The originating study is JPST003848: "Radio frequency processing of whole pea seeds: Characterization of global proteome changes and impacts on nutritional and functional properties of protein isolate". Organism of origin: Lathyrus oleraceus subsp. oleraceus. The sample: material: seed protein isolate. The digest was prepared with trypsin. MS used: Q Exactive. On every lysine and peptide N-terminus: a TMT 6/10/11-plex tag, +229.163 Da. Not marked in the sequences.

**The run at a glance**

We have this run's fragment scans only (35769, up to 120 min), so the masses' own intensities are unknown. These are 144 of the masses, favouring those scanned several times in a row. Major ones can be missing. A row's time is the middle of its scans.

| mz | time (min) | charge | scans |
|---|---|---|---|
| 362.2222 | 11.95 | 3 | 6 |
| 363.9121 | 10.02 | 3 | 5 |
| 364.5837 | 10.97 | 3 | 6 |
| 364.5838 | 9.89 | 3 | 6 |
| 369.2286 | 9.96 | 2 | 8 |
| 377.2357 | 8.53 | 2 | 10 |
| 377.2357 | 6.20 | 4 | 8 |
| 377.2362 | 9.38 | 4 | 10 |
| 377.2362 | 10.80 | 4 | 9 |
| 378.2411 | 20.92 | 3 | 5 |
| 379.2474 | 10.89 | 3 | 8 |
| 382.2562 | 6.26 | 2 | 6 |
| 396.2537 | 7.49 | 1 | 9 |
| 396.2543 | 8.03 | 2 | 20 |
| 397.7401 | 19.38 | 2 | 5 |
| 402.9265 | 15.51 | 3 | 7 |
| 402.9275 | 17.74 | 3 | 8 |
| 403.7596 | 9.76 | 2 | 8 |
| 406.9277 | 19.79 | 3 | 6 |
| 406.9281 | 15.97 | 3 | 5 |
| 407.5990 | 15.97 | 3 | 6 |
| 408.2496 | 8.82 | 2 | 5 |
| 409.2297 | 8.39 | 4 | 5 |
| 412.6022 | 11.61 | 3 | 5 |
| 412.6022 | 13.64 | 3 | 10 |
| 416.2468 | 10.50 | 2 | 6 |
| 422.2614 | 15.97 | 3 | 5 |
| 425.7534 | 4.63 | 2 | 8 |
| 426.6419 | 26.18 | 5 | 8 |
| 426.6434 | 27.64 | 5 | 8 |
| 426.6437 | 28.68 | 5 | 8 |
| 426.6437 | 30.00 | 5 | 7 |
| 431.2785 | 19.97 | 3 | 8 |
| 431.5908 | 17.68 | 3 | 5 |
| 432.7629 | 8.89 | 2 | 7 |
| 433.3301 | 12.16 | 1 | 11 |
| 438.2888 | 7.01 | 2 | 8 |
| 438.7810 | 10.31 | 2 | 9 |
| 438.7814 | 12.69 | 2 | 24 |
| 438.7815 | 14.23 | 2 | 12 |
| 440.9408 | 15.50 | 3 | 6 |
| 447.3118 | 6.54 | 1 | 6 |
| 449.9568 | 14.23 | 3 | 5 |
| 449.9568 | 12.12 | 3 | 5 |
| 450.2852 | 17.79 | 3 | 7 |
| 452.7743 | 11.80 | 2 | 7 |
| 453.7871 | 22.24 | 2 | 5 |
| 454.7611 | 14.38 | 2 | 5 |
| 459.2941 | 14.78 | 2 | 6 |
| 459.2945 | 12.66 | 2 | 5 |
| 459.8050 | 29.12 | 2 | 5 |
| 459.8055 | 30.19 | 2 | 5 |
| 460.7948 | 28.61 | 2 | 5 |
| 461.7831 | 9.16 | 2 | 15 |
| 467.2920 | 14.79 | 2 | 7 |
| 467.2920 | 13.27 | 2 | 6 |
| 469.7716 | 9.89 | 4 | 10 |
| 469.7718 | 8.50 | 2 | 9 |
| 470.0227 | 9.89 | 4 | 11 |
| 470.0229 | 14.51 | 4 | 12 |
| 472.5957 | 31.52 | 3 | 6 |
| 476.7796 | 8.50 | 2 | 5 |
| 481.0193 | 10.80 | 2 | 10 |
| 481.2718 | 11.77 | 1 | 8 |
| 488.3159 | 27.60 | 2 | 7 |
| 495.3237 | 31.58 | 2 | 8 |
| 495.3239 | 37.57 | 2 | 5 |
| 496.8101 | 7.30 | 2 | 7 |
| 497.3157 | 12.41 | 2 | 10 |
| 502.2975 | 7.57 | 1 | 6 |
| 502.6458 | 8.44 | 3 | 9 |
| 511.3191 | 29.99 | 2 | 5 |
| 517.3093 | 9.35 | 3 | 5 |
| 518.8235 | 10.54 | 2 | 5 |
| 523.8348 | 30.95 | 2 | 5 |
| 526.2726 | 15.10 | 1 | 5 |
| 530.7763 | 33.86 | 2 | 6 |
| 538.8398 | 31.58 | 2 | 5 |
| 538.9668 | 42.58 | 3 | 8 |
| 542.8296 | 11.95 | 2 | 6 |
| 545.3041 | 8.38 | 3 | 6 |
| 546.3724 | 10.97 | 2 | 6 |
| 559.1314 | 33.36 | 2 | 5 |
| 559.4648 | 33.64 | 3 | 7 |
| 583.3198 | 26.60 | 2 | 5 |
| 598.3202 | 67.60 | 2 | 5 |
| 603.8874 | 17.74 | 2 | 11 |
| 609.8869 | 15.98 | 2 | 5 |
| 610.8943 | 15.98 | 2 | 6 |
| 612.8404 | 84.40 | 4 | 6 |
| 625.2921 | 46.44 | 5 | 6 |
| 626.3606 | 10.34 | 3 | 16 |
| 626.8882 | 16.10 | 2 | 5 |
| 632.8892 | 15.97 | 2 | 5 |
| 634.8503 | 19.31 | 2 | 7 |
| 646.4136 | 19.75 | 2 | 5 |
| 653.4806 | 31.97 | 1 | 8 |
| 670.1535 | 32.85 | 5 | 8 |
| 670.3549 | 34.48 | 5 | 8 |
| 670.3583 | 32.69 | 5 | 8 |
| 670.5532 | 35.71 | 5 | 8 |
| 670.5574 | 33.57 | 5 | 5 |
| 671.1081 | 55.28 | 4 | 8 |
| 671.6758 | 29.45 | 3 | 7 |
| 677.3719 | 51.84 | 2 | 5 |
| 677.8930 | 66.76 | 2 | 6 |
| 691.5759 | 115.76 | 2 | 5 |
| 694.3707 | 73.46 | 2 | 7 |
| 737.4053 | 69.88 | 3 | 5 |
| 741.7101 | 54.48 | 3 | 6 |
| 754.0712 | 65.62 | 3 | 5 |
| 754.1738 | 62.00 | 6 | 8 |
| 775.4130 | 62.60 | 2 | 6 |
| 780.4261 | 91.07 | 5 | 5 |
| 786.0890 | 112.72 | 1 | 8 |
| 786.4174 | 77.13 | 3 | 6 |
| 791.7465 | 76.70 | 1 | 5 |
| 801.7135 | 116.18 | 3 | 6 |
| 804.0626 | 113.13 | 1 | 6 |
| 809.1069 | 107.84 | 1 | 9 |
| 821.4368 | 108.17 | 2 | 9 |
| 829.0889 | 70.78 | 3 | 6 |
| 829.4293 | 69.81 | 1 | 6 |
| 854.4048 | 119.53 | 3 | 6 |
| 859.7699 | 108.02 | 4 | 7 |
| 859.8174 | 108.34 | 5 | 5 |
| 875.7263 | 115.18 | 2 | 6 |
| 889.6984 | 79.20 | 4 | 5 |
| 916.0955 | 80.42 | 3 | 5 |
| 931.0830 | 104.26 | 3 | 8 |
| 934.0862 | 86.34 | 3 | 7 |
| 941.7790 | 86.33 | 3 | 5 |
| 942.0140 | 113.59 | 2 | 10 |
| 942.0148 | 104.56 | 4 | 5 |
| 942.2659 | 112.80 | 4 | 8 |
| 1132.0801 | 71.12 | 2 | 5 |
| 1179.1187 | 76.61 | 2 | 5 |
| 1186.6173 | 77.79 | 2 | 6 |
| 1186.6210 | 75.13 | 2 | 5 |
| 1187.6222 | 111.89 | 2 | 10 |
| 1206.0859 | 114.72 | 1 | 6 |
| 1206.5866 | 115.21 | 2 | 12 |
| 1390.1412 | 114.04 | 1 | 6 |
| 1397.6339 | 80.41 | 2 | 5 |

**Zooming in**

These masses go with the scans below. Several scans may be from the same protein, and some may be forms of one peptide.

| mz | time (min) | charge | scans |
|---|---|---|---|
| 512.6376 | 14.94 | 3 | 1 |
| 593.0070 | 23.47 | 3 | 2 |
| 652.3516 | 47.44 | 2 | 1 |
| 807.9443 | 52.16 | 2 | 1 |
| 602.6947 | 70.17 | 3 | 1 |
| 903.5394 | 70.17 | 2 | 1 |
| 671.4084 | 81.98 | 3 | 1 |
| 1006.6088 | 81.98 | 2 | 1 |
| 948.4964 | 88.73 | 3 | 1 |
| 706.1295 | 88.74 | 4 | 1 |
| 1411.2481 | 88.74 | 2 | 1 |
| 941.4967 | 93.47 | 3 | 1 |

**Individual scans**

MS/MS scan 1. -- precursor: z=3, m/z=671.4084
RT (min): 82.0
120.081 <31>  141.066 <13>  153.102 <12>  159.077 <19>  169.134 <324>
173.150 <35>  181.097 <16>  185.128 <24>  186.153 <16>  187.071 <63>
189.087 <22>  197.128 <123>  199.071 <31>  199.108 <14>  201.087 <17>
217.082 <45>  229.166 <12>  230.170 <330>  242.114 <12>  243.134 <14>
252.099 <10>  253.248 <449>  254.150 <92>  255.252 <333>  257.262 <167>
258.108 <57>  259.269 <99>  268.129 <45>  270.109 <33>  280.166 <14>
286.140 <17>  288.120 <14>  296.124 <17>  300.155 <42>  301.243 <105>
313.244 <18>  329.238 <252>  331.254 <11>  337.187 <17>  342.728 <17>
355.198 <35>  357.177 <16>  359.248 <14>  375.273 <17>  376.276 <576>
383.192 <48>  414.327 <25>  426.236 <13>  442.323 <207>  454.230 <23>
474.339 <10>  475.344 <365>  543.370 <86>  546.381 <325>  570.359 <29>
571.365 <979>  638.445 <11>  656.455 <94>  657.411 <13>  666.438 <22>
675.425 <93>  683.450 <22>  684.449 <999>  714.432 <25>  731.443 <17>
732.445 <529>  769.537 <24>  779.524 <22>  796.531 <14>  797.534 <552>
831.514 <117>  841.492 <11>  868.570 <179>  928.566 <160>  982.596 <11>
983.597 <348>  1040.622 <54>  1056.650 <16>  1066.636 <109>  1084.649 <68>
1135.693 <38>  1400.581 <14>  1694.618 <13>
Fragment matches: y1 (376.28) | y2 (475.34) | y3 (546.38) | y4 (675.43) | y5 (732.45) | y6 (831.51) | y7 (928.57) | b1 (329.24) | b2 (442.32) | b3 (571.37) | b4 (684.45) | b5 (797.53) | b6 (868.57) | b7 (983.60) | b8 (1084.65) | y1-17 (359.25) | y4-18 (657.41) | y5-18 (714.43) | b4-18 (666.44) | b5-18 (779.52) | b8-18 (1066.64) | a1 (301.24) | a2 (414.33) | a3 (543.37) | a4 (656.46) | a5 (769.54) | a8 (1056.65) | internal AD-28 (159.08) | internal PV-28 (169.13) | internal TP-18 (181.10) | internal LA (185.13) | internal AD (187.07) | internal DT-28 (189.09) | internal PV (197.13) | internal DT-18 (199.07) | internal TP (199.11) | internal EA (201.09) | internal DT (217.08) | internal IE (243.13) | internal PVG (254.15) | internal GEA (258.11) | internal VGE-18 (268.13) | internal ADT-18 (270.11) | internal VGE (286.14) | internal ADT (288.12) | internal LAD (300.16) | internal TPVG (355.20) | internal VGEA (357.18) | internal PVGE (383.19) | internal PVGEA (454.23) | tag ion (230.17)
Hits:
- VIEILADTPVGEAVK, probability 99%
Source protein: SNF1- protein kinase regulatory subunit gamma-1-like (KIW84_023623, A0A9D5BC72)

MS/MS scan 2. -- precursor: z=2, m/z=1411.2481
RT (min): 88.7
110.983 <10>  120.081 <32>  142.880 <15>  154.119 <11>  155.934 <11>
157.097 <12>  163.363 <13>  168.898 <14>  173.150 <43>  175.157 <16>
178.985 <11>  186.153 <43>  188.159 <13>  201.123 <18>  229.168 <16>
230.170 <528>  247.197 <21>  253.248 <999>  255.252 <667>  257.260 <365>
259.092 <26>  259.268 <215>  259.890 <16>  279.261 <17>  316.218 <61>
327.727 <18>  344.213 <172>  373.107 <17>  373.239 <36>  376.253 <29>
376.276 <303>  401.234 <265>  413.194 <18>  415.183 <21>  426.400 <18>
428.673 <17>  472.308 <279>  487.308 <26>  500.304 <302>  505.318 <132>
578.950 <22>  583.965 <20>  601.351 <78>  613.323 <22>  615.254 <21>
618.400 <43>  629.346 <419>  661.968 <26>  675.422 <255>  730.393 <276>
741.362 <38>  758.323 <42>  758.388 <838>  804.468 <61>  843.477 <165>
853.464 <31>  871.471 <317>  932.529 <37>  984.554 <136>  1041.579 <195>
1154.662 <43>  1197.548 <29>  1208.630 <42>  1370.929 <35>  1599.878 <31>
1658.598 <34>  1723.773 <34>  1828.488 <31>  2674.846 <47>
Fragment matches: y1 (376.28) | y2 (505.32) | y3 (618.40) | y4 (675.42) | y5 (804.47) | y6 (932.53) | y8 (1208.63) | b1 (344.21) | b2 (401.23) | b3 (500.30) | b4 (629.35) | b5 (758.39) | b6 (871.47) | b7 (984.55) | b8 (1041.58) | b9 (1154.66) | y2-18 (487.31) | b5-17 (741.36) | b6-18 (853.46) | a1 (316.22) | a2 (373.24) | a3 (472.31) | a4 (601.35) | a5 (730.39) | a6 (843.48) | internal GV (157.10) | internal SL (201.12) | internal EE (259.09) | internal GVEE (415.18) | immonium F (120.08) | tag ion (230.17)
Hits:
- NGVEEILGLGSLSDFEQEGLEK, probability 99%
Source protein: Malate dehydrogenase (KIW84_044187, A0A9D5AQ33)

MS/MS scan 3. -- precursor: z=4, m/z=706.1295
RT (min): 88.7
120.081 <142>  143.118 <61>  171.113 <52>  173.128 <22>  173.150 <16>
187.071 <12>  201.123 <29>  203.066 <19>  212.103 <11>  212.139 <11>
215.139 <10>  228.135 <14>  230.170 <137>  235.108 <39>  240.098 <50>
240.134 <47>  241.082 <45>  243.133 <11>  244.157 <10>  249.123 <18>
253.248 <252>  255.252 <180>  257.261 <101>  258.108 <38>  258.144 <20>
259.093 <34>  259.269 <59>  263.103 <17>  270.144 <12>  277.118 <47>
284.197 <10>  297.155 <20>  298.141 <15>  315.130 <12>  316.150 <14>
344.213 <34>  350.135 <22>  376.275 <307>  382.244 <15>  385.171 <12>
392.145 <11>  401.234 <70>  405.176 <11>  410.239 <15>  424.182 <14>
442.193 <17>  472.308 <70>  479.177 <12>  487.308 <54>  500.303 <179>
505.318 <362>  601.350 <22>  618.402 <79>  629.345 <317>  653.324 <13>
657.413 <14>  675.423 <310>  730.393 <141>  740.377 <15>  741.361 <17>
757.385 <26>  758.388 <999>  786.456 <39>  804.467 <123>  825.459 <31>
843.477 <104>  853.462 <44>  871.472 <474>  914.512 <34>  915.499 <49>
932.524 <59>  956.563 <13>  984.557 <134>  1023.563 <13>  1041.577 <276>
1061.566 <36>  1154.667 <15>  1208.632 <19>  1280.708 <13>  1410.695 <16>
The same neutral mass as scan 2, in a different charge state and at about the same time. Recurring here: scan 2's b9, y1, y2, y3, y4, y5, y6 and y8.
Fragment matches: y1 (376.28) | y2 (505.32) | y3 (618.40) | y4 (675.42) | y5 (804.47) | y6 (932.52) | y7 (1061.57) | y8 (1208.63) | y10 (1410.70) | b1 (344.21) | b2 (401.23) | b3 (500.30) | b4 (629.35) | b5 (758.39) | b6 (871.47) | b7 (984.56) | b8 (1041.58) | b9 (1154.67) | y2-18 (487.31) | y2-18^2 (244.16) | y4-18 (657.41) | y5-18 (786.46) | y6-18 (914.51) | y6-17 (915.50) | y9-18^2 (653.32) | b5-18 (740.38) | b5-17 (741.36) | b6-18 (853.46) | b8-18 (1023.56) | b11-18 (1280.71) | a3 (472.31) | a4 (601.35) | a5 (730.39) | a6 (843.48) | a7 (956.56) | internal LG-28 (143.12) | internal LG (171.11) | internal SL-28 (173.13) | internal EG (187.07) | internal SL (201.12) | internal SD (203.07) | internal EI-28 (215.14) | internal GLG (228.14) | internal DF-28 (235.11) | internal EQ-18 (240.10) | internal LGS-18 (240.13) | internal EE-18 (241.08) | internal EI (243.13) | internal FE-28 (249.12) | internal EQ (258.11) | internal LGS (258.14) | internal EE (259.09) | internal DF (263.10) | internal FE (277.12) | internal ILG (284.20) | internal LSD-18 (298.14) | internal QEG (315.13) | internal LSD (316.15) | internal SDF (350.14) | internal DFE (392.15) | internal FEQ (405.18) | internal SDFE (479.18) | immonium F (120.08) | tag ion (230.17)
Hits:
- NGVEEILGLGSLSDFEQEGLEK, probability 99%
Source protein: Malate dehydrogenase (KIW84_044187, A0A9D5AQ33)

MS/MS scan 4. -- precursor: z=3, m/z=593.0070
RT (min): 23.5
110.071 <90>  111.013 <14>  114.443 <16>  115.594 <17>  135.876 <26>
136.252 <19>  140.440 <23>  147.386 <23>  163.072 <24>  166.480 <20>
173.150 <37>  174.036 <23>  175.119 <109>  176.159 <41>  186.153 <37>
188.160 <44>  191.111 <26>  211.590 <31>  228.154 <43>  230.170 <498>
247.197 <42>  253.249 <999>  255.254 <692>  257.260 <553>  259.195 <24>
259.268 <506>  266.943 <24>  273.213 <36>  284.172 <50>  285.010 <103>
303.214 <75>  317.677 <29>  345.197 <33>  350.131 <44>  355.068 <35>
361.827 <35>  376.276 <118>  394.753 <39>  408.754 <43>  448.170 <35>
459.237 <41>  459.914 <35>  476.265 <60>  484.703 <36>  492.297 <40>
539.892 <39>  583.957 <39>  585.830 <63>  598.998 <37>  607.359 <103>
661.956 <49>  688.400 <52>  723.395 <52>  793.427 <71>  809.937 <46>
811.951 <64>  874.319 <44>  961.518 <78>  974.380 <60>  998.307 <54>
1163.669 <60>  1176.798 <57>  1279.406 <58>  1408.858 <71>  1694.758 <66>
Fragment matches: y1 (376.28) | y4 (607.36) | y6 (793.43) | y8 (961.52) | b1 (345.20) | b2 (459.24) | b3^2 (408.75) | b7^2 (585.83) | tag ion (230.17)
Hits:
- DNKPAADSGSK, probability 70%
Source protein: PHD finger protein ALFIN-LIKE (KIW84_034177, A0A9D5AZ13), if the peptide is right

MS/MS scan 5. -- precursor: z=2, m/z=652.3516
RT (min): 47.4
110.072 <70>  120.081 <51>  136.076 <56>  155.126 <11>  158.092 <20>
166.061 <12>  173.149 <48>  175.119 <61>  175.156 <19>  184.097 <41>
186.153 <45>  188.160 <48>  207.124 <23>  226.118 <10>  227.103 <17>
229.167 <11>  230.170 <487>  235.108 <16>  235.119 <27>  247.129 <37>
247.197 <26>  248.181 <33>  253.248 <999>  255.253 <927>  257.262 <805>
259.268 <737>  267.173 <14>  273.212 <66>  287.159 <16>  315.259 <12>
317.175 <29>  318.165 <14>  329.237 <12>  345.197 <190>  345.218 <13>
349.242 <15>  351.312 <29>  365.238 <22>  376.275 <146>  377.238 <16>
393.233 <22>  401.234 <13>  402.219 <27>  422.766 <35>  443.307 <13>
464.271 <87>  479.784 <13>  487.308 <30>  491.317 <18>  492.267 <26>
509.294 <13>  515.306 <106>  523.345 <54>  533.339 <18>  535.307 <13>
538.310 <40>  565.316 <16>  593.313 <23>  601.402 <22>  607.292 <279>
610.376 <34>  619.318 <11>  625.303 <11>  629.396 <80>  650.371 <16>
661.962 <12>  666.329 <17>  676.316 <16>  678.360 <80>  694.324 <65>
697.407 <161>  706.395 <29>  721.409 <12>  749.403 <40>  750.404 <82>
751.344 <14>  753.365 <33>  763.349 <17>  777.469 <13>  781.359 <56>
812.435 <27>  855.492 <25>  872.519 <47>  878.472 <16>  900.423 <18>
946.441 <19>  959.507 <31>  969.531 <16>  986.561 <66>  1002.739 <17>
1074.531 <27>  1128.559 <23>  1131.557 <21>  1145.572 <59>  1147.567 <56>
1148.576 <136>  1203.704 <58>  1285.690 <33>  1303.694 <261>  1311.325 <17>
Fragment matches: y1 (376.28) | y2 (523.35) | y3 (610.38) | y4 (697.41) | y5 (812.44) | y6 (959.51) | b1 (345.20) | b2 (492.27) | b3 (607.29) | b4 (694.32) | b5 (781.36) | b4-18 (676.32) | b5-18 (763.35) | a2 (464.27) | a4 (666.33) | a5 (753.37) | prec (1303.69) | immonium F (120.08) | tag ion (230.17)
Hits:
- DFDSSFK, probability 99%
Source protein: Vacuolar-sorting receptor 1 (BP80, P93484)

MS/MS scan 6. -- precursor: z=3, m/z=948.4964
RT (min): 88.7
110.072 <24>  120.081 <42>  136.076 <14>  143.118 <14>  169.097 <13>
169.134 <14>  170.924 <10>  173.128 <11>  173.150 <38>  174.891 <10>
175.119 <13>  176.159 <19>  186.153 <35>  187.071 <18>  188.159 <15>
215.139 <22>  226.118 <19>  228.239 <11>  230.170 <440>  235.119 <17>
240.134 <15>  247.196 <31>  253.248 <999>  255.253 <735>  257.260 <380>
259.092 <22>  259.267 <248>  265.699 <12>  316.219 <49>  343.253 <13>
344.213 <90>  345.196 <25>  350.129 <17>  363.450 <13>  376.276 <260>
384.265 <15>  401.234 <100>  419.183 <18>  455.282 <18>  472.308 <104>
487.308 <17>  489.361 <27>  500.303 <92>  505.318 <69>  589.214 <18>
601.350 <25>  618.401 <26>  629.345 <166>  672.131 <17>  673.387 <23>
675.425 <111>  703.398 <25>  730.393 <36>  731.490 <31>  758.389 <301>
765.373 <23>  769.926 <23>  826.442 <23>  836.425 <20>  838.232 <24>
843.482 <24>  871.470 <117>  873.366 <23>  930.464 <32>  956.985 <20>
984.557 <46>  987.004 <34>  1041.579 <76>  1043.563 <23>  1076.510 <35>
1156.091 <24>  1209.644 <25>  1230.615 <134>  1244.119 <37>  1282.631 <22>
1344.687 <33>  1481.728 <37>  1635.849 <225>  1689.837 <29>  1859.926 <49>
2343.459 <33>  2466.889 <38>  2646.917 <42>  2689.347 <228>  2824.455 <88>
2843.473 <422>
Relative to scan 3, this peptide measures about 21.98 Da heavier. The peaks in common include scan 3's b5, b6, b7, b8, y1, y2, y3 and y4. Moved by the same mass: that scan's y5 to 826.44, y8 to 1230.62.
Fragment matches: y1 (376.28) | y2 (505.32) | y3 (618.40) | y4 (675.43) | y5 (826.44) | y8 (1230.62) | y15 (1859.93) | y15^2 (930.46) | y16^2 (987.00) | b1 (344.21) | b2 (401.23) | b3 (500.30) | b4 (629.35) | b5 (758.39) | b6 (871.47) | b7 (984.56) | b8 (1041.58) | y2-18 (487.31) | a1 (316.22) | a3 (472.31) | a4 (601.35) | a5 (730.39) | a6 (843.48) | prec (2843.47) | immonium F (120.08) | tag ion (230.17)
Hits:
- NGVEEILGLGSLSDFEQEGLEK with a sodium ion in place of a proton (+21.982 Da) (unlocalised), probability 90%
Source protein: Malate dehydrogenase (KIW84_044187, A0A9D5AQ33)

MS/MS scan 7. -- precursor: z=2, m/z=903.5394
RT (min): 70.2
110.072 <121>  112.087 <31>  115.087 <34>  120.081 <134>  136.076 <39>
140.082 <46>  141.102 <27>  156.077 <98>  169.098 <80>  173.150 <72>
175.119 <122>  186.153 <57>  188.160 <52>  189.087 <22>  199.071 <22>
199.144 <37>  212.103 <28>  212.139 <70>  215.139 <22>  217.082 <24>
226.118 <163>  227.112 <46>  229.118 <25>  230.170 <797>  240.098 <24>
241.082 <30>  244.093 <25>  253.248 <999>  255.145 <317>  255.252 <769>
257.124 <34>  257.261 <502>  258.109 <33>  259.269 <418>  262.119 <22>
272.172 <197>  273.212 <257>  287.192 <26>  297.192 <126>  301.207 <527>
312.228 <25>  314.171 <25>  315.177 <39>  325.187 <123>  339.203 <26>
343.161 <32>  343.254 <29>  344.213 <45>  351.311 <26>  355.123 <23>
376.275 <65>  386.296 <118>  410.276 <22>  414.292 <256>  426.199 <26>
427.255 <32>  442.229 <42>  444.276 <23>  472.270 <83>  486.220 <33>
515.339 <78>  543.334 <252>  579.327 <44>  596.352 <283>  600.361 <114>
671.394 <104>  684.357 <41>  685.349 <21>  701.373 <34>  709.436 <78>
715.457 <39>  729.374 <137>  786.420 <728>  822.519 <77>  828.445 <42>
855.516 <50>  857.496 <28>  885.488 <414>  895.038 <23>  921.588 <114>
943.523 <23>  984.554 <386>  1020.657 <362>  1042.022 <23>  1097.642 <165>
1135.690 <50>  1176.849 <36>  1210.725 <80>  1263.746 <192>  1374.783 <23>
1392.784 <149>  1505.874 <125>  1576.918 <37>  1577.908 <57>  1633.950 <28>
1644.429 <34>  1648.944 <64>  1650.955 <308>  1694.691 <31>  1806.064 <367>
Fragment matches: y1 (175.12) | y2 (272.17) | y6 (596.35) | y7 (709.44) | y8 (822.52) | y9 (921.59) | y10 (1020.66) | y11 (1135.69) | y13 (1263.75) | y14 (1392.78) | y15 (1505.87) | b1 (301.21) | b2 (414.29) | b3 (543.33) | b4 (600.36) | b5 (671.39) | b6 (786.42) | b7 (885.49) | b8 (984.55) | b9 (1097.64) | b10 (1210.73) | y2-17 (255.15) | y6-17 (579.33) | y14-18 (1374.78) | a1 (273.21) | a2 (386.30) | a3 (515.34) | a7 (857.50) | prec (1806.06) | internal PA-28 (141.10) | internal PA (169.10) | internal VV (199.14) | internal PAG (226.12) | internal EGA-18 (240.10) | internal GAD (244.09) | internal EGA (258.11) | internal VVI (312.23) | internal DVV (314.17) | internal PAGV (325.19) | internal IPAG (339.20) | internal GADV (343.16) | internal DVVI (427.26) | immonium R-17 (112.09) | tag ion (230.17)
Hits:
- ALEGADVVIIPAGVPR, probability 99%
Source protein: Malate dehydrogenase (KIW84_044187, A0A9D5AQ33)

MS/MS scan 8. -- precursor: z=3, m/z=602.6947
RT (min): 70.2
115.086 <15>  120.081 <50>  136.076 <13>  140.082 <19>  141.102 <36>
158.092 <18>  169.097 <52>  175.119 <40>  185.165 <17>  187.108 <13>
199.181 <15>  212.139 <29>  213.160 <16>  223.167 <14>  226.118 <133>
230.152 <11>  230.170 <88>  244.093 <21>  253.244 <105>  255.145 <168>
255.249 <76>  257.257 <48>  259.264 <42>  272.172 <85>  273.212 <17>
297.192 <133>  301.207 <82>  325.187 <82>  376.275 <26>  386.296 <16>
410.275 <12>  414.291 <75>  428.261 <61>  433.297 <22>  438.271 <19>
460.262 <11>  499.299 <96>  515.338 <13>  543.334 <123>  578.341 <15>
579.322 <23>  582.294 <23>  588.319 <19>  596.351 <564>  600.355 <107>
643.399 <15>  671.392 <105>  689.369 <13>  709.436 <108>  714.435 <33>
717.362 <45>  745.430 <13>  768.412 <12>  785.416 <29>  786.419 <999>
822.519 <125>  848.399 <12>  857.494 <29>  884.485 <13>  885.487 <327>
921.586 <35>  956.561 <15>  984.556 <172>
Same neutral mass as scan 7, at another charge and at about the same time. Recurring here: that scan's b7, b8, y1, y2, y6, y7, y8 and y9.
Fragment matches: y1 (175.12) | y2 (272.17) | y4 (428.26) | y5 (499.30) | y6 (596.35) | y7 (709.44) | y8 (822.52) | y9 (921.59) | b1 (301.21) | b2 (414.29) | b3 (543.33) | b4 (600.36) | b5 (671.39) | b6 (786.42) | b7 (885.49) | b8 (984.56) | y1-17 (158.09) | y2-17 (255.15) | y6-17 (579.32) | b6-18 (768.41) | a1 (273.21) | a2 (386.30) | a3 (515.34) | a5 (643.40) | a7 (857.49) | a8 (956.56) | internal PA-28 (141.10) | internal PA (169.10) | internal VI-28 (185.17) | internal VI (213.16) | internal PAG (226.12) | internal GAD (244.09) | internal PAGV (325.19) | tag ion (230.17)
Hits:
- ALEGADVVIIPAGVPR, probability 99%
Source protein: Malate dehydrogenase (KIW84_044187, A0A9D5AQ33)

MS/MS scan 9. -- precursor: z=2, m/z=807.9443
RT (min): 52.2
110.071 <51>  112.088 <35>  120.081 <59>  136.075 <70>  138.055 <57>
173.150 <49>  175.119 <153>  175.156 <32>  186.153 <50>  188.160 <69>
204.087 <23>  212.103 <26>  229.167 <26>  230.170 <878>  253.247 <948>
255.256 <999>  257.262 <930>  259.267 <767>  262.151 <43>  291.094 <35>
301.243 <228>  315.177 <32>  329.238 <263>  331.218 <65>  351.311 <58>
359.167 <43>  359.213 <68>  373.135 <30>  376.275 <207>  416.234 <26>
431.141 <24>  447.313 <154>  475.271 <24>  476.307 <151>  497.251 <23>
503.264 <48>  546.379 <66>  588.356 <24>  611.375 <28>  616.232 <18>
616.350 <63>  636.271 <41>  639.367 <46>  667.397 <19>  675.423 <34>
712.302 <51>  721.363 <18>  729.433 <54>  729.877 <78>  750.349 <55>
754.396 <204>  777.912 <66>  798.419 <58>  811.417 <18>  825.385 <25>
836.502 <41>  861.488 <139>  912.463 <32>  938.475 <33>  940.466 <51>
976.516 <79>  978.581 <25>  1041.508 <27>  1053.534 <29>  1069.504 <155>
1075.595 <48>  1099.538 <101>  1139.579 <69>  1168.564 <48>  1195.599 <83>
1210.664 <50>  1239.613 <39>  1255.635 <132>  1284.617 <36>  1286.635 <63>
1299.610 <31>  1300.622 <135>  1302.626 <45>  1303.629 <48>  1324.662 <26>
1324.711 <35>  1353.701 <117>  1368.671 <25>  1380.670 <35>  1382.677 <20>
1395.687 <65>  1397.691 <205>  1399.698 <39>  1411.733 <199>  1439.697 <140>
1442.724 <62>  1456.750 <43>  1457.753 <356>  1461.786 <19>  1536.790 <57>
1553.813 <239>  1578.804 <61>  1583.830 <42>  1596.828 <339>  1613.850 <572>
Fragment matches: y1 (376.28) | y2 (447.31) | y3 (546.38) | y4 (675.42) | y6 (861.49) | y7 (976.52) | y8 (1139.58) | y9 (1286.64) | b1 (329.24) | b2 (476.31) | b3 (639.37) | b4 (754.40) | b5 (811.42) | b6 (940.47) | b7 (1069.50) | b8 (1168.56) | b9 (1239.61) | a1 (301.24) | a3 (611.38) | a6 (912.46) | a7 (1041.51) | immonium F (120.08) | immonium Y (136.08) | tag ion (230.17)
Hits:
- VFYDGEEVAK, probability 99%
Source protein: Protein disulfide-isomerase 5-1 (KIW84_057671, A0A9D4X2U9)

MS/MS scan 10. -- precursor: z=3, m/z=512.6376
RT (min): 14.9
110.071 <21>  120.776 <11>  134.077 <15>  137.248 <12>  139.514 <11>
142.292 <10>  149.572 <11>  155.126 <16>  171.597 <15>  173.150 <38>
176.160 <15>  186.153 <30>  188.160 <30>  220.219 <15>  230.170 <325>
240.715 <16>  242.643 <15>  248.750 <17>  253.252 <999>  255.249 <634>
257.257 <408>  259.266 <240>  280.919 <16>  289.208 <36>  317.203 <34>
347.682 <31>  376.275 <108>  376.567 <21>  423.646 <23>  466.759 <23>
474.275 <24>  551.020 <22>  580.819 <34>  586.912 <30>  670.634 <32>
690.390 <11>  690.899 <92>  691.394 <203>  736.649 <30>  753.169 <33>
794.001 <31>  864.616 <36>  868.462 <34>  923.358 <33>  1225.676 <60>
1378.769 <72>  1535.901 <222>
Fragment matches: nothing assigned
Hits: not identified

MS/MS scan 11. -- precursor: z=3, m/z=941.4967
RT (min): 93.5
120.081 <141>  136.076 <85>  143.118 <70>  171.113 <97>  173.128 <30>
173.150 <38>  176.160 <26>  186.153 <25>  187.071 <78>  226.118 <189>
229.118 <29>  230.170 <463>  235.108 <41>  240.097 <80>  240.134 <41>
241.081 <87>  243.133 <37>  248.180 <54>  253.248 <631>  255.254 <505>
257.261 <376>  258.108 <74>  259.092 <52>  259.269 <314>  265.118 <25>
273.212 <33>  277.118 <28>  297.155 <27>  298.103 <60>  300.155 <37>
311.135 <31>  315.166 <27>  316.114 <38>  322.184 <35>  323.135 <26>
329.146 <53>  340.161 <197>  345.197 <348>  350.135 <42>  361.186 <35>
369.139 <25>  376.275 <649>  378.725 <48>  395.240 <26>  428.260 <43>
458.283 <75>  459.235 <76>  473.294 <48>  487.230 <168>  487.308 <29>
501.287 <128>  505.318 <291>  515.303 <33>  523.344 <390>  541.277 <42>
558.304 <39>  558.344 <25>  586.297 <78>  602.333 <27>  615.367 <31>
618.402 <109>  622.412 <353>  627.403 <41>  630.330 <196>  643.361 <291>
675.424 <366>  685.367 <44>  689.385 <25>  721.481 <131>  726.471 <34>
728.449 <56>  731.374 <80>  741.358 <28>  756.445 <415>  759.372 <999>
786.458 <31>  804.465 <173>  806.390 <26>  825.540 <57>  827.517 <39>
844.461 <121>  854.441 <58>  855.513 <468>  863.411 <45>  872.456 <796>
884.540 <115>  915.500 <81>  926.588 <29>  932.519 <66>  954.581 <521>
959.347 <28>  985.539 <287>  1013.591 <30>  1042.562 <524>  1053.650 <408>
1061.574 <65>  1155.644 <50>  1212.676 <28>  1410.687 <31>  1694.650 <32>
Against scan 3, this peptide measures about 0.98 Da heavier. Recurring here: that scan's y1, y2, y3, y4, y5, y6, y7 and y10. Moved by the same mass: that scan's b1 to 345.20, b3 to 501.29, b4 to 630.33, b5 to 759.37, b6 to 872.46.
Fragment matches: y1 (376.28) | y2 (505.32) | y3 (618.40) | y4 (675.42) | y5 (804.47) | y6 (932.52) | y7 (1061.57) | y10 (1410.69) | b1 (345.20) | b3 (501.29) | b4 (630.33) | b5 (759.37) | b6 (872.46) | b7 (985.54) | b8 (1042.56) | b9 (1155.64) | b10 (1212.68) | y2-18 (487.31) | y5-18 (786.46) | y6-17 (915.50) | b5-18 (741.36) | b6-18 (854.44) | a3 (473.29) | a4 (602.33) | a5 (731.37) | a6 (844.46) | internal EGL (300.16) | internal GLGS (315.17) | internal SDF (350.14) | immonium F (120.08) | tag ion (230.17)
Hits:
- N(deam)GVEEILGLGSLSDFEQEGLEK, probability 99%
Source protein: Malate dehydrogenase (KIW84_044187, A0A9D5AQ33)

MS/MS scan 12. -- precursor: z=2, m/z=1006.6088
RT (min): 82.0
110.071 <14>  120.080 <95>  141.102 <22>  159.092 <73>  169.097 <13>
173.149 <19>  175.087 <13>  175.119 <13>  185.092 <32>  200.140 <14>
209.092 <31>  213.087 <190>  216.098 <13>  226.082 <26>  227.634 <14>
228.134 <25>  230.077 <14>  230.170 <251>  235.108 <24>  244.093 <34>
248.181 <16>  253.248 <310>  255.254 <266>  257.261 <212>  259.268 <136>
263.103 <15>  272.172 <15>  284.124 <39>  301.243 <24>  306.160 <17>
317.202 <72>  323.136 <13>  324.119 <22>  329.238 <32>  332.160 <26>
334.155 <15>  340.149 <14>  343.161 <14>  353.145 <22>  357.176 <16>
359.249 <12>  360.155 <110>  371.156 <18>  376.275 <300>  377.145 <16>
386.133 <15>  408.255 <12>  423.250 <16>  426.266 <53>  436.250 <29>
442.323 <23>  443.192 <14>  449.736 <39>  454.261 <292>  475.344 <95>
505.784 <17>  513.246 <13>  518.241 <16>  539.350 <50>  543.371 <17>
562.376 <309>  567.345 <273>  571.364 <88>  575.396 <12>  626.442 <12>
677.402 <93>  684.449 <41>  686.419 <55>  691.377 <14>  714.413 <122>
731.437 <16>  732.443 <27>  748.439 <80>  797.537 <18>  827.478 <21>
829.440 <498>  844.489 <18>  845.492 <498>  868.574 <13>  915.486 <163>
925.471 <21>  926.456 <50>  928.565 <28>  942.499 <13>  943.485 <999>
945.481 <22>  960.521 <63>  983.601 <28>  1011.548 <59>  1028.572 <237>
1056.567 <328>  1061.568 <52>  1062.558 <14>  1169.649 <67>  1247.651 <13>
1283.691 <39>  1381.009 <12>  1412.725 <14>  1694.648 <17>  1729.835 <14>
The same neutral mass as scan 1, in a different charge state and at about the same time. Recurring here: scan 1's b4, b5, b6, b7, y1, y2, y5 and y7.
Fragment matches: y1 (376.28) | y2 (475.34) | y5 (732.44) | y7 (928.57) | b1 (329.24) | b2 (442.32) | b3 (571.36) | b4 (684.45) | b5 (797.54) | b6 (868.57) | b7 (983.60) | y1-17 (359.25) | a1 (301.24) | a3 (543.37) | tag ion (230.17)
Hits:
- VIEILADTPVGEAVK, probability 90%
Source protein: SNF1- protein kinase regulatory subunit gamma-1-like (KIW84_023623, A0A9D5BC72)
Likely also present: SHLFDNIINEPDFWTDPADSVK, charge 3, m/z 1006.85; its peaks: b2 (454.26) | y3 (562.38) | b3 (567.35) | y4 (677.40) | b4 (714.41) | y5 (748.44) | b5 (829.44) | y6 (845.49) | b6 (943.49) | y7 (960.52) | b7 (1056.57) | y8 (1061.57) | b8 (1169.65) | y9 (1247.65) | b9 (1283.69)

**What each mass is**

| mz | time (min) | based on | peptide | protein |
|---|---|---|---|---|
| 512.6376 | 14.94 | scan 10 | unknown | - |
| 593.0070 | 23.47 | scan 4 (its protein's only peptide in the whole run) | DNKPAADSGSK (uncertain) | PHD finger protein ALFIN-LIKE (A0A9D5AZ13), if the peptide is right (rests on one peptide) |
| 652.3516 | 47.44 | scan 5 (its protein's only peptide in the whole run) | DFDSSFK | BP80 (rests on one peptide) |
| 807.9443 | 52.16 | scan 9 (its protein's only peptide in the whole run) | VFYDGEEVAK | Protein disulfide-isomerase 5-1 (A0A9D4X2U9) (rests on one peptide) |
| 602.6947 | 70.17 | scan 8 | ALEGADVVIIPAGVPR | Malate dehydrogenase (A0A9D5AQ33) |
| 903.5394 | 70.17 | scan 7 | ALEGADVVIIPAGVPR | Malate dehydrogenase (A0A9D5AQ33) |
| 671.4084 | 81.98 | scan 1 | VIEILADTPVGEAVK | SNF1- protein kinase regulatory subunit gamma-1-like (A0A9D5BC72) |
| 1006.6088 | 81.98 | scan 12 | VIEILADTPVGEAVK | SNF1- protein kinase regulatory subunit gamma-1-like (A0A9D5BC72) |
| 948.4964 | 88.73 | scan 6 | NGVEEILGLGSLSDFEQEGLEK + a sodium ion in place of a proton (+21.982 Da) (site open) | Malate dehydrogenase (A0A9D5AQ33) |
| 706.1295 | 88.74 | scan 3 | NGVEEILGLGSLSDFEQEGLEK | Malate dehydrogenase (A0A9D5AQ33) |
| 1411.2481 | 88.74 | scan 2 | NGVEEILGLGSLSDFEQEGLEK | Malate dehydrogenase (A0A9D5AQ33) |
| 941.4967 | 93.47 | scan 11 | N(deam)GVEEILGLGSLSDFEQEGLEK | Malate dehydrogenase (A0A9D5AQ33) |

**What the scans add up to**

- Scans 2, 3, 6, 7, 8 and 11: 2 peptides of Malate dehydrogenase (KIW84_044187, A0A9D5AQ33). These scans cover residues 131-146 and 340-361 of its 379 residues.